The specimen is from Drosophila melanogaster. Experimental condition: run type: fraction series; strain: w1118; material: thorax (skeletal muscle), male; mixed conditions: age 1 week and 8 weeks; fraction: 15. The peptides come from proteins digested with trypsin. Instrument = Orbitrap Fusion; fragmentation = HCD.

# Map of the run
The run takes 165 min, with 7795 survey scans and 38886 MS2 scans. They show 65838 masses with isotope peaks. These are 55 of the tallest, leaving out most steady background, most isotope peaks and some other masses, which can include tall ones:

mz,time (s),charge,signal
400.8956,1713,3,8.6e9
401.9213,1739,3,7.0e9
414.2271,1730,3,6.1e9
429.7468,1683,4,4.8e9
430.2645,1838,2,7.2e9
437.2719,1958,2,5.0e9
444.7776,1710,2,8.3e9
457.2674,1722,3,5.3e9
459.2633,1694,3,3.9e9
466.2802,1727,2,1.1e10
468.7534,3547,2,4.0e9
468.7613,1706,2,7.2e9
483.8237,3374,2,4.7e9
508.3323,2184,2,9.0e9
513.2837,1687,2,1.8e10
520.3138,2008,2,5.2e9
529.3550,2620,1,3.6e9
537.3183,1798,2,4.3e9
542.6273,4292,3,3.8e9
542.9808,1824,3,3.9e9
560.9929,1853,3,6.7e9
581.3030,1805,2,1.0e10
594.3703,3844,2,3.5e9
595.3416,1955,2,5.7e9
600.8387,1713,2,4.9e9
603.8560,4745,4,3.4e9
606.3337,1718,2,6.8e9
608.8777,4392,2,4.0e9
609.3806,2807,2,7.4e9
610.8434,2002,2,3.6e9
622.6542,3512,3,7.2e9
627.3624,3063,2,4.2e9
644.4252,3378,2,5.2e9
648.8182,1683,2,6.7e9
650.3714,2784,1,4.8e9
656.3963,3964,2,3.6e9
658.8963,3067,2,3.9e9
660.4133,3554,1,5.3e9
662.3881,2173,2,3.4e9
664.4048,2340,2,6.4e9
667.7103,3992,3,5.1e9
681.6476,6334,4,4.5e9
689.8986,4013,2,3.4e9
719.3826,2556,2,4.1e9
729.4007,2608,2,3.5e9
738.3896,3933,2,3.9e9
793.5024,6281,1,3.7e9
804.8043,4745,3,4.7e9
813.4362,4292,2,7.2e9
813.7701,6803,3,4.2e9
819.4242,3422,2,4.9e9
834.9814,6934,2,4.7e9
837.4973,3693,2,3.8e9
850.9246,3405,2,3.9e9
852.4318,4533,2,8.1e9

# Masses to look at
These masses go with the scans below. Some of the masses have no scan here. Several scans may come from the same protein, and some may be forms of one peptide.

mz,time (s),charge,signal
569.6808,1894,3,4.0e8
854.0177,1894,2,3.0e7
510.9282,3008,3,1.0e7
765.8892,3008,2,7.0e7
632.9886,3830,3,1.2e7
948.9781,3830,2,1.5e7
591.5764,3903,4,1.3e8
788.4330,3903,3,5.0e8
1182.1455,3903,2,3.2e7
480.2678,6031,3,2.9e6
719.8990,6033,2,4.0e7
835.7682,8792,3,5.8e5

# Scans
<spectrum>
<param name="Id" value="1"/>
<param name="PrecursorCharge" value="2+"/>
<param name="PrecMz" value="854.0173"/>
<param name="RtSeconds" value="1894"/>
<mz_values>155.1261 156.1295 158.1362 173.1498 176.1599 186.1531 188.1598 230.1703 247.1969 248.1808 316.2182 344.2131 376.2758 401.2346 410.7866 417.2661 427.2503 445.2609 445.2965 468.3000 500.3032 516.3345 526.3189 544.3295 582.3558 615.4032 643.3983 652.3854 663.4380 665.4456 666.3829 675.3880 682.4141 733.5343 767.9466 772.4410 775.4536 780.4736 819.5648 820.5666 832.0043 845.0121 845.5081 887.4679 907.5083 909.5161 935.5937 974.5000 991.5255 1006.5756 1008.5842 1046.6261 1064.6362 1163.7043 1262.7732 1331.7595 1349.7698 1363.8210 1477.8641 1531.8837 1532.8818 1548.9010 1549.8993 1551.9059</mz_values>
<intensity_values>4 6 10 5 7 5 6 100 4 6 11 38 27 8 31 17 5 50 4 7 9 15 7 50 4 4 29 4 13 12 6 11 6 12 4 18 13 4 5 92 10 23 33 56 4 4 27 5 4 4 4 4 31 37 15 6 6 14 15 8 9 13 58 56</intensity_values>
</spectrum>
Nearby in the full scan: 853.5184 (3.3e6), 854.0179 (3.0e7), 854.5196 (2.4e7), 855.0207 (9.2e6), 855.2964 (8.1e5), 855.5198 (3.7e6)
Labelled peaks:
376.2758: y1
733.5343: y2
820.5666: y3
935.5937: y4
468.3000: y4++
1064.6362: y5
1163.7043: y6
582.3558: y6++
1262.7732: y7
1363.8210: y8
682.4141: y8++
344.2131: b1
445.2609: b2
544.3295: b3
643.3983: b4
772.4410: b5
887.4679: b6
974.5000: b7
1331.7595: b8
666.3829: b8++
1046.6261: y5-H2O
427.2503: b2-H2O
526.3189: b3-H2O
316.2182: a1
417.2661: a2
516.3345: a3
615.4032: a4
845.0121: parent-H2O++
845.5081: parent-NH3++
445.2965: int(SK[TMT6plex])
230.1703: cleaved tag
Best candidate: [TMT6plex]-NTVVEDSK[TMT6plex]K[TMT6plex]
Match probability: 0.99

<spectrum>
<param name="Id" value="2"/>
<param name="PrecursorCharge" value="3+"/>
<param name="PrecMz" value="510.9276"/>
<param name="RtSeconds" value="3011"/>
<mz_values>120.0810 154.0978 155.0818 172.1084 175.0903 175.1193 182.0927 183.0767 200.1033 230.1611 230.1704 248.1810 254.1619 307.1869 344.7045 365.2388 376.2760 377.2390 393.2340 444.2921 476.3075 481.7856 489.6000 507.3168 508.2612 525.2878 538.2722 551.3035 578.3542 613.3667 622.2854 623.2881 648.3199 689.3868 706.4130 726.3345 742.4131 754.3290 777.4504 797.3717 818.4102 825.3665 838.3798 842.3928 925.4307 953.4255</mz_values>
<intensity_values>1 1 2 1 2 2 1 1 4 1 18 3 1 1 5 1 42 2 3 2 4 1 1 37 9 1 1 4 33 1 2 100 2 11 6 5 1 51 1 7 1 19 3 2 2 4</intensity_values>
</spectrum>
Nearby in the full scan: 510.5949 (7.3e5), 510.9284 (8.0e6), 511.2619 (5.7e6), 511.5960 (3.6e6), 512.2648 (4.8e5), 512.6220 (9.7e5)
Labelled peaks:
376.2760: y1
507.3168: y2
254.1619: y2++
578.3542: y3
706.4130: y4
777.4504: y5
393.2340: b1
508.2612: b2
623.2881: b3
754.3290: b4
825.3665: b5
953.4255: b6
689.3868: y4-NH3
365.2388: a1
726.3345: a4
797.3717: a5
925.4307: a6
172.1084: int(AQ-CO)
200.1033: int(AQ)
230.1704: cleaved tag
Best candidate: [TMT6plex]-YDDMAQAMK[TMT6plex]
Match probability: 0.99

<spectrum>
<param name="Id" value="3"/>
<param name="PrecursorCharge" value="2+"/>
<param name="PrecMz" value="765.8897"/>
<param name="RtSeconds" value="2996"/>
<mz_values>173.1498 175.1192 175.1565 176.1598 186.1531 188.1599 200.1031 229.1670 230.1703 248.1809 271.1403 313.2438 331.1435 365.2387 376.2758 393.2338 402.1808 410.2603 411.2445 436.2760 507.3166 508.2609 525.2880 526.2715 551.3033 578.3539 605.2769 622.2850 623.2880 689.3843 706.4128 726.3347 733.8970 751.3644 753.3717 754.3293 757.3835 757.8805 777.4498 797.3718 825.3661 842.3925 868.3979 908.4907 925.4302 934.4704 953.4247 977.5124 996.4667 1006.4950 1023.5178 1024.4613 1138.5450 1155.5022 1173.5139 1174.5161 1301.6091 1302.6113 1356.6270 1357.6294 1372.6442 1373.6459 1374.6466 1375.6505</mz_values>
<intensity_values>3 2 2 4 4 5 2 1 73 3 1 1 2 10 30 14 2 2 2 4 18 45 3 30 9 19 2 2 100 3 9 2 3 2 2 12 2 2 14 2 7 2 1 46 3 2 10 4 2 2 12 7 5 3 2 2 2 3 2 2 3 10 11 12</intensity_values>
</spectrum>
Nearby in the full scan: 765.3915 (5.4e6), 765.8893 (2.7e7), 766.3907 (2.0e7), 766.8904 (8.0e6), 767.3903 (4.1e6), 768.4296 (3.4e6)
The same neutral mass as scan 2, in a different charge state and at about the same time. Recurring here: that scan's b4, b5, b6, y1, y2, y3, y4 and y5.
Labelled peaks:
376.2758: y1
507.3166: y2
578.3539: y3
706.4128: y4
777.4498: y5
908.4907: y6
1023.5178: y7
1138.5450: y8
393.2338: b1
508.2609: b2
623.2880: b3
754.3293: b4
825.3661: b5
953.4247: b6
1024.4613: b7
1155.5022: b8
689.3843: y4-NH3
1006.4950: y7-NH3
605.2769: b3-H2O
365.2387: a1
726.3347: a4
797.3718: a5
925.4302: a6
996.4667: a7
200.1031: int(AQ)
271.1403: int(AQA)
331.1435: int(MAQ)
402.1808: int(MAQA)
230.1703: cleaved tag
Best candidate: [TMT6plex]-YDDMAQAMK[TMT6plex]
Match probability: 0.99

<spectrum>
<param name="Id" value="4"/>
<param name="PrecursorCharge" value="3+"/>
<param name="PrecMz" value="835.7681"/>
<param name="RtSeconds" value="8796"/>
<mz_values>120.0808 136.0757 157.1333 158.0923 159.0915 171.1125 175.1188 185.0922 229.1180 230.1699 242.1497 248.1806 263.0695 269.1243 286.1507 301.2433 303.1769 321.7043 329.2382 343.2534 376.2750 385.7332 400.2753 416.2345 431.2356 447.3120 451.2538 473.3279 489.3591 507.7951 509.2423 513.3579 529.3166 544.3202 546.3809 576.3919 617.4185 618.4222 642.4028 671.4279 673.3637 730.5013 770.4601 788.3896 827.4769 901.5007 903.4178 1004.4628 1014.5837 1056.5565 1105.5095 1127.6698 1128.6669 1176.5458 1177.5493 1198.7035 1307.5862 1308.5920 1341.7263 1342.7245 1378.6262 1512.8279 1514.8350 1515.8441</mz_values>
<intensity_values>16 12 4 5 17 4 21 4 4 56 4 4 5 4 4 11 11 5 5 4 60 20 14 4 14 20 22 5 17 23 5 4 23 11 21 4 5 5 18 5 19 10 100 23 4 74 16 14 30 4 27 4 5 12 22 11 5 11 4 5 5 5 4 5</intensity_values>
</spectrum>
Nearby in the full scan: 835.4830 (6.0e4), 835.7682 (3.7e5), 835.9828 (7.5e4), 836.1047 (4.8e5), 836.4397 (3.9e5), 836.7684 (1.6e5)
Labelled peaks:
175.1188: y1
303.1769: y2
431.2356: y3
544.3202: y4
673.3637: y5
788.3896: y6
903.4178: y7
1004.4628: y8
1105.5095: y9
1176.5458: y10
1307.5862: y11
1378.6262: y12
416.2345: b2
529.3166: b3
642.4028: b4
770.4601: b5
901.5007: b6
1014.5837: b7
1127.6698: b8
1198.7035: b9
158.0923: y1-NH3
286.1507: y2-NH3
171.1125: int(GI)
242.1497: int(LQ)
230.1699: cleaved tag
1128.6669: b8 isotope
Best candidate: [TMT6plex]-EGILQMILAMATTDDELQQR
Match probability: 0.99

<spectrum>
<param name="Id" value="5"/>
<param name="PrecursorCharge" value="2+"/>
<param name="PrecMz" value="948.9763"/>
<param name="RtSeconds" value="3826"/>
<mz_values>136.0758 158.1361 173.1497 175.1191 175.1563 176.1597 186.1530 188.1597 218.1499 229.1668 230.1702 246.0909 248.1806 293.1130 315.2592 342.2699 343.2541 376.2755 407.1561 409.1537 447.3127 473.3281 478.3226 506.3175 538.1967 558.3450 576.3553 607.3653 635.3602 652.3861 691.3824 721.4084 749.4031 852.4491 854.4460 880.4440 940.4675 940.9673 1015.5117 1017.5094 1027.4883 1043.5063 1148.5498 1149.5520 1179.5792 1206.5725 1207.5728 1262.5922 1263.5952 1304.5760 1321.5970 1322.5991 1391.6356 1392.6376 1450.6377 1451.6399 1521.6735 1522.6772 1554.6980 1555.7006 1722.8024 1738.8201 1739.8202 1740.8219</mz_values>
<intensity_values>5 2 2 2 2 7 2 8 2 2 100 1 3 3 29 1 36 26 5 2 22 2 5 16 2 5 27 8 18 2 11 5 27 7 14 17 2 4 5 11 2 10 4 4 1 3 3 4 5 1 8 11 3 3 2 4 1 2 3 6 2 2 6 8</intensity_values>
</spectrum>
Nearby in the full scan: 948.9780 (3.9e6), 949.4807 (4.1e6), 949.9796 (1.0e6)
Labelled peaks:
376.2755: y1
447.3127: y2
576.3553: y3
691.3824: y4
854.4460: y5
1017.5094: y6
1148.5498: y7
1262.5922: y8
1391.6356: y9
1554.6980: y10
343.2541: b1
506.3175: b2
635.3602: b3
749.4031: b4
880.4440: b5
1043.5063: b6
1206.5725: b7
1321.5970: b8
1450.6377: b9
1521.6735: b10
558.3450: y3-H2O
1304.5760: b8-NH3
315.2592: a1
478.3226: a2
607.3653: a3
721.4084: a4
852.4491: a5
1015.5117: a6
940.4675: parent-NH3++
246.0909: int(NM)
293.1130: int(YE)
407.1561: int(YEN)
409.1537: int(NMY)
538.1967: int(YENM)
136.0758: Y immonium
230.1702: cleaved tag
940.9673: parent-NH3++ isotope
1149.5520: y7 isotope
1207.5728: b7 isotope
1263.5952: y8 isotope
1322.5991: b8 isotope
1392.6376: y9 isotope
1451.6399: b9 isotope
1522.6772: b10 isotope
1555.7006: y10 isotope
Best candidate: [TMT6plex]-IYENMYYDEAK[TMT6plex]
Match probability: 0.99

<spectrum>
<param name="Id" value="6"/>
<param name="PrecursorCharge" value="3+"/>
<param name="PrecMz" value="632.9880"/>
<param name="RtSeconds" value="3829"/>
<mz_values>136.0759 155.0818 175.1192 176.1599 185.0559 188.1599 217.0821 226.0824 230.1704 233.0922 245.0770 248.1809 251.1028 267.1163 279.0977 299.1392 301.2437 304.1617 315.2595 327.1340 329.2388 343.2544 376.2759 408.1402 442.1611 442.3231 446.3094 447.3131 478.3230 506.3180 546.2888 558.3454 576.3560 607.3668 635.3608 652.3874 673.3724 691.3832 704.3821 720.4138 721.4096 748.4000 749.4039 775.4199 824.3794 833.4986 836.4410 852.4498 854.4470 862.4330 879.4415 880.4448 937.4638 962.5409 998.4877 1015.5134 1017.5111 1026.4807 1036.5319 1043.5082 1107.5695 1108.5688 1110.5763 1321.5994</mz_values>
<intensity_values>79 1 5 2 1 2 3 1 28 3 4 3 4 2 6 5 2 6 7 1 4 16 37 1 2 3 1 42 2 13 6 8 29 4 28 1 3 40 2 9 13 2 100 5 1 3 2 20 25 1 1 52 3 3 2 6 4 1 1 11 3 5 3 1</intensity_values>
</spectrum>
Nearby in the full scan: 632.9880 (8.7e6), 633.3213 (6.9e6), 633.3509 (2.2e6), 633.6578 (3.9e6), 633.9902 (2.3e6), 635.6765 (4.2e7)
Same neutral mass as scan 5, at another charge and at about the same time. The peaks in common include that scan's b6, b8, y1, y2, y3, y4, y5 and y6.
Labelled peaks:
376.2759: y1
447.3131: y2
576.3560: y3
691.3832: y4
854.4470: y5
1017.5111: y6
343.2544: b1
506.3180: b2
635.3608: b3
749.4039: b4
880.4448: b5
1043.5082: b6
1321.5994: b8
558.3454: y3-H2O
673.3724: y4-H2O
836.4410: y5-H2O
862.4330: b5-H2O
1026.4807: b6-NH3
315.2595: a1
478.3230: a2
607.3668: a3
721.4096: a4
852.4498: a5
1015.5134: a6
217.0821: int(DE-CO)
245.0770: int(DE)
251.1028: int(YD-CO)
279.0977: int(YD)
299.1392: int(YY-CO)
327.1340: int(YY)
408.1402: int(YDE)
442.1611: int(YYD)
136.0759: Y immonium
230.1704: cleaved tag
Best candidate: [TMT6plex]-IYENMYYDEAK[TMT6plex]
Match probability: 0.99
Apparently also in the isolation window: [TMT6plex]-VLYDLEER (2+, m/z 633.35): y1 175.1192, y2 304.1617, b2 442.3231, y4 546.2888, b4 720.4138, y6 824.3794, b5 833.4986, y7 937.4638, b6 962.5409

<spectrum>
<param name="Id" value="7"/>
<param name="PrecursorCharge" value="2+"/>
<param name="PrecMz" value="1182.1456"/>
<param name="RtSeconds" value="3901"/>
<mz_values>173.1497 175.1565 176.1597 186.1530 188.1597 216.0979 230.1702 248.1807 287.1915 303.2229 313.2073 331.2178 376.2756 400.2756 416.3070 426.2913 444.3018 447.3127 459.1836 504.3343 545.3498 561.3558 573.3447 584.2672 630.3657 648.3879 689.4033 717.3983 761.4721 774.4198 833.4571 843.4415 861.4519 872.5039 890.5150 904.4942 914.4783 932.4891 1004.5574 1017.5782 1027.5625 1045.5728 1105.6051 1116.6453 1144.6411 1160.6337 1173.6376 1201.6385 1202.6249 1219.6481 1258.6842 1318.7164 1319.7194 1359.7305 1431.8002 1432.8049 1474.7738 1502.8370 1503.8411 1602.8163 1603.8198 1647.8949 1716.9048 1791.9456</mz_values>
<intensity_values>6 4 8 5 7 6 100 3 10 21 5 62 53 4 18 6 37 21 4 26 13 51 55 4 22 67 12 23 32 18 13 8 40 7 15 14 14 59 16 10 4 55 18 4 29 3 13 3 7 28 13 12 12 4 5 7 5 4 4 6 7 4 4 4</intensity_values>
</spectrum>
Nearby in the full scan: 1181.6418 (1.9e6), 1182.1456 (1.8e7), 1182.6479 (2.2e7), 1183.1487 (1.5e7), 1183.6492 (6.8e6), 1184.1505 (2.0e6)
Labelled peaks:
376.2756: y1
447.3127: y2
504.3343: y3
561.3558: y4
648.3879: y5
761.4721: y6
890.5150: y7
1004.5574: y8
1105.6051: y9
1219.6481: y10
1318.7164: y11
1431.8002: y12
1502.8370: y13
331.2178: b1
444.3018: b2
573.3447: b3
630.3657: b4
717.3983: b5
774.4198: b6
861.4519: b7
932.4891: b8
1045.5728: b9
1144.6411: b10
1258.6842: b11
1359.7305: b12
1602.8163: b14
872.5039: y7-H2O
1201.6385: y10-H2O
1202.6249: y10-NH3
1716.9048: y16-NH3
426.2913: b2-H2O
843.4415: b7-H2O
914.4783: b8-H2O
1027.5625: b9-H2O
303.2229: a1
416.3070: a2
545.3498: a3
689.4033: a5
833.4571: a7
904.4942: a8
1017.5782: a9
1116.6453: a10
1173.6376: parent-NH3++
216.0979: int(NT)
459.1836: int(NTNE)
230.1702: cleaved tag
1319.7194: y11 isotope
1432.8049: y12 isotope
1503.8411: y13 isotope
1603.8198: b14 isotope
Best candidate: [TMT6plex]-TIEGSGSALVNTNELSGGAK[TMT6plex]
Match probability: 0.99

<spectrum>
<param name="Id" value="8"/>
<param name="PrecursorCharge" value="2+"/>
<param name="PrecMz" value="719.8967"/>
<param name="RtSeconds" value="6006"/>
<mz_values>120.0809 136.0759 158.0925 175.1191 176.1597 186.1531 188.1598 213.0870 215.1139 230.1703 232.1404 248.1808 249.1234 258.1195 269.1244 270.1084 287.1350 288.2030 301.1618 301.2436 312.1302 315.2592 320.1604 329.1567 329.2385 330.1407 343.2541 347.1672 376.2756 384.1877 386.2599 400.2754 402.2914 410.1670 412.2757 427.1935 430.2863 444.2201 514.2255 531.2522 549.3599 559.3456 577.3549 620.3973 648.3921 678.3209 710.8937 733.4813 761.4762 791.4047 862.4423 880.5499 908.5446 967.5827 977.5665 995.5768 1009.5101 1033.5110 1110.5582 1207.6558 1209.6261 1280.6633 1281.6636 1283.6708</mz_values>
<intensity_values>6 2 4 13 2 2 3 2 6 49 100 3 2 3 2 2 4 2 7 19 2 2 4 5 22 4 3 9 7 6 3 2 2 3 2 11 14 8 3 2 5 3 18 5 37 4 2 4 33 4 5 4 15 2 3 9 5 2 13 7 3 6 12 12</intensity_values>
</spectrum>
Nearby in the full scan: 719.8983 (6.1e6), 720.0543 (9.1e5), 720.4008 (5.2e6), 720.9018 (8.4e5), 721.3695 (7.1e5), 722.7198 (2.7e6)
Labelled peaks:
175.1191: y1
232.1404: y2
347.1672: y3
444.2201: y4
531.2522: y5
678.3209: y6
791.4047: y7
862.4423: y8
1009.5101: y9
1110.5582: y10
329.2385: b1
430.2863: b2
577.3549: b3
648.3921: b4
761.4762: b5
908.5446: b6
995.5768: b7
1207.6558: b9
158.0925: y1-NH3
215.1139: y2-NH3
329.1567: y3-H2O
330.1407: y3-NH3
427.1935: y4-NH3
514.2255: y5-NH3
412.2757: b2-H2O
559.3456: b3-H2O
977.5665: b7-H2O
301.2436: a1
402.2914: a2
549.3599: a3
620.3973: a4
733.4813: a5
880.5499: a6
967.5827: a7
710.8937: parent-H2O++
213.0870: int(PD)
249.1234: int(TF)
270.1084: int(PDG)
320.1604: int(TFA)
120.0809: F immonium
230.1703: cleaved tag
Best candidate: [TMT6plex]-VTFALFSPDGR
Match probability: 0.99

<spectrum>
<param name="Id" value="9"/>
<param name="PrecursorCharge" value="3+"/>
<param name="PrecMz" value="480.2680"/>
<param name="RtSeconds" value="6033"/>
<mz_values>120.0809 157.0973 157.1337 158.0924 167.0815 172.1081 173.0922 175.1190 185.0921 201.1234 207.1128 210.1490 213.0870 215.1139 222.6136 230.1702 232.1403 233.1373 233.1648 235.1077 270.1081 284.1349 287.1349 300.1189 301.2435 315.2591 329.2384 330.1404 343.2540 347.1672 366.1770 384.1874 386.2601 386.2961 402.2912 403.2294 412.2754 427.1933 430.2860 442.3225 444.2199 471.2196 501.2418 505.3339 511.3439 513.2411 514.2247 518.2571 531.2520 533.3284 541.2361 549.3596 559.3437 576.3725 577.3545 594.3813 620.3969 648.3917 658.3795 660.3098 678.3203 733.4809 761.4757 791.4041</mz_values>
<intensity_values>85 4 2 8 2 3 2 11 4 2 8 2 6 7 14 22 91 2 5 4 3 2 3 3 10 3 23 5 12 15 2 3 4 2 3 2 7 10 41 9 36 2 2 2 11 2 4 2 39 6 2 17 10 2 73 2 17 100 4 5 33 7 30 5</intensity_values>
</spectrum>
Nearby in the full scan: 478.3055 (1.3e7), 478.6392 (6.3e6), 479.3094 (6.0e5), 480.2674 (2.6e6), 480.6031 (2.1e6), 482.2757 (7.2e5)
Same neutral mass as scan 8, in a different charge state and at about the same time. Shared peaks include scan 8's b5, y1, y2, y3, y4, y5, y6 and y7.
Labelled peaks:
175.1190: y1
232.1403: y2
347.1672: y3
444.2199: y4
222.6136: y4++
531.2520: y5
678.3203: y6
791.4041: y7
329.2384: b1
430.2860: b2
577.3545: b3
648.3917: b4
761.4757: b5
158.0924: y1-NH3
215.1139: y2-NH3
330.1404: y3-NH3
427.1933: y4-NH3
513.2411: y5-H2O
514.2247: y5-NH3
660.3098: y6-H2O
412.2754: b2-H2O
559.3437: b3-H2O
301.2435: a1
402.2912: a2
549.3596: a3
620.3969: a4
733.4809: a5
157.0973: int(SP-CO)
167.0815: int(SP-H2O)
185.0921: int(SP)
207.1128: int(FS-CO)
213.0870: int(PD)
235.1077: int(FS)
270.1081: int(PDG)
300.1189: int(SPD)
120.0809: F immonium
230.1702: cleaved tag
Best candidate: [TMT6plex]-VTFALFSPDGR
Match probability: 0.99

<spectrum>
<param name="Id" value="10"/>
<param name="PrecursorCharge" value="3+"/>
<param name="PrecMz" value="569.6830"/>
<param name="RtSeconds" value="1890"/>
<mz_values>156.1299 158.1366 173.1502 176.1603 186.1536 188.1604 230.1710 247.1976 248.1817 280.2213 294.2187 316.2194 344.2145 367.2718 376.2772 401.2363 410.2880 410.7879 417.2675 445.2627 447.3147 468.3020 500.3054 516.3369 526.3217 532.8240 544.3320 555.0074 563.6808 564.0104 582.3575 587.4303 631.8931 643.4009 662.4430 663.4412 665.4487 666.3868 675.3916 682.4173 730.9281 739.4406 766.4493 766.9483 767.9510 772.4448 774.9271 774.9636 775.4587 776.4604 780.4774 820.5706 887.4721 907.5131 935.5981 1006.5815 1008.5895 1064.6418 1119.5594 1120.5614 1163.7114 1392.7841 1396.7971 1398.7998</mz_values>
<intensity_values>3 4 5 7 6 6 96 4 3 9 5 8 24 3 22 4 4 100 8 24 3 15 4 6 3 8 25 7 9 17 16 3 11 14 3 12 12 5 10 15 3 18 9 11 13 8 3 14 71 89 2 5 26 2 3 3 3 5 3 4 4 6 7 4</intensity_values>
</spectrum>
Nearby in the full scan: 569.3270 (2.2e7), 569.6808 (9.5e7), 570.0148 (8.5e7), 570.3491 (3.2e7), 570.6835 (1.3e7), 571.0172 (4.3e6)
The same neutral mass as scan 1, in a different charge state and at about the same time. Recurring here: scan 1's y1, y3, y4, y4++, y5, y6, y6++ and y8++.
Labelled peaks:
376.2772: y1
367.2718: y2++
820.5706: y3
410.7879: y3++
935.5981: y4
468.3020: y4++
1064.6418: y5
532.8240: y5++
1163.7114: y6
582.3575: y6++
631.8931: y7++
682.4173: y8++
344.2145: b1
445.2627: b2
544.3320: b3
643.4009: b4
772.4448: b5
887.4721: b6
666.3868: b8++
526.3217: b3-H2O
316.2194: a1
417.2675: a2
516.3369: a3
563.6808: parent-H2O+++
564.0104: parent-NH3+++
230.1710: cleaved tag
Best candidate: [TMT6plex]-NTVVEDSK[TMT6plex]K[TMT6plex]
Match probability: 0.99

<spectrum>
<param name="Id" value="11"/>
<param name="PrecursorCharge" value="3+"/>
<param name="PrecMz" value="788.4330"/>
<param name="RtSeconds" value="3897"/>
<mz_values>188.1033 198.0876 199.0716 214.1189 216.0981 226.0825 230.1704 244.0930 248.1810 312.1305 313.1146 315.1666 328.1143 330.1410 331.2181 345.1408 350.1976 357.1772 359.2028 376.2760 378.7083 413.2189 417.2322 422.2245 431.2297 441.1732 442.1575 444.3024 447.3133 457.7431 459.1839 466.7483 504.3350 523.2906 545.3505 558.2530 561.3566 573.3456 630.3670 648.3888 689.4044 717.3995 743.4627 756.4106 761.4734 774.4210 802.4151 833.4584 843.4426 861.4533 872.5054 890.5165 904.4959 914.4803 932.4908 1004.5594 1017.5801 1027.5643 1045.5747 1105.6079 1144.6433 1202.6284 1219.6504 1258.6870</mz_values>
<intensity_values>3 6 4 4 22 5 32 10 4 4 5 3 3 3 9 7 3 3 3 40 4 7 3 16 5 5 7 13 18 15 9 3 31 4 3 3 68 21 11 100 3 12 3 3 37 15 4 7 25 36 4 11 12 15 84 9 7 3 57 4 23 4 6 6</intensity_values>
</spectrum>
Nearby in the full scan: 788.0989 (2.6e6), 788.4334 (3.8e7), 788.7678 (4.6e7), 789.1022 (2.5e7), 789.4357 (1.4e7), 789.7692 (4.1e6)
Same neutral mass as scan 7, in a different charge state and at about the same time. The peaks in common include that scan's y3, y4, y5, y6, y7, y8, y9 and y10.
Labelled peaks:
376.2760: y1
447.3133: y2
504.3350: y3
561.3566: y4
648.3888: y5
761.4734: y6
890.5165: y7
1004.5594: y8
1105.6079: y9
1219.6504: y10
331.2181: b1
444.3024: b2
573.3456: b3
630.3670: b4
717.3995: b5
774.4210: b6
861.4533: b7
932.4908: b8
1045.5747: b9
1144.6433: b10
1258.6870: b11
743.4627: y6-H2O
872.5054: y7-H2O
1202.6284: y10-NH3
756.4106: b6-H2O
843.4426: b7-H2O
914.4803: b8-H2O
1027.5643: b9-H2O
545.3505: a3
689.4044: a5
833.4584: a7
904.4959: a8
1017.5801: a9
188.1033: int(NT-CO)
198.0876: int(NT-H2O)
214.1189: int(VN)
216.0981: int(NT)
226.0825: int(NE-H2O)
244.0930: int(NE)
312.1305: int(NTN-H2O)
315.1666: int(VNT)
330.1410: int(NTN)
345.1408: int(TNE)
357.1772: int(NEL)
459.1839: int(NTNE)
230.1704: cleaved tag
Best candidate: [TMT6plex]-TIEGSGSALVNTNELSGGAK[TMT6plex]
Match probability: 0.99

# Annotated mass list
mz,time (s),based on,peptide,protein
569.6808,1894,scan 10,[TMT6plex]-NTVVEDSK[TMT6plex]K[TMT6plex],a variant or close relative of 14-3-3zeta
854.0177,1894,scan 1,[TMT6plex]-NTVVEDSK[TMT6plex]K[TMT6plex],a variant or close relative of 14-3-3zeta
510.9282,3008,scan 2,[TMT6plex]-YDDMAQAMK[TMT6plex],14-3-3zeta
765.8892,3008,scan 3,[TMT6plex]-YDDMAQAMK[TMT6plex],14-3-3zeta
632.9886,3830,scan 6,[TMT6plex]-IYENMYYDEAK[TMT6plex],unc-45
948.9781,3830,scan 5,[TMT6plex]-IYENMYYDEAK[TMT6plex],unc-45
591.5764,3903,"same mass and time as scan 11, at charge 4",[TMT6plex]-TIEGSGSALVNTNELSGGAK[TMT6plex],shi
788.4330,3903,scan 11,[TMT6plex]-TIEGSGSALVNTNELSGGAK[TMT6plex],shi
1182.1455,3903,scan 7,[TMT6plex]-TIEGSGSALVNTNELSGGAK[TMT6plex],shi
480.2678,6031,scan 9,[TMT6plex]-VTFALFSPDGR,shi
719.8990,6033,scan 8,[TMT6plex]-VTFALFSPDGR,shi
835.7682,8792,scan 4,[TMT6plex]-EGILQMILAMATTDDELQQR,unc-45

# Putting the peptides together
- Scans 1, 2, 3 and 10: 2 peptides of 14-3-3 protein zeta (14-3-3zeta, P29310) or of its close relatives.
- Scans 4, 5 and 6: 2 peptides of SD10334p (unc-45, Q960B1). These scans cover residues 368-378 and 426-445 of its 947 residues.
- Scans 7, 8, 9 and 11: 2 peptides of Dynamin (shi, P27619). These scans cover residues 338-357 and 580-590 of its 877 residues.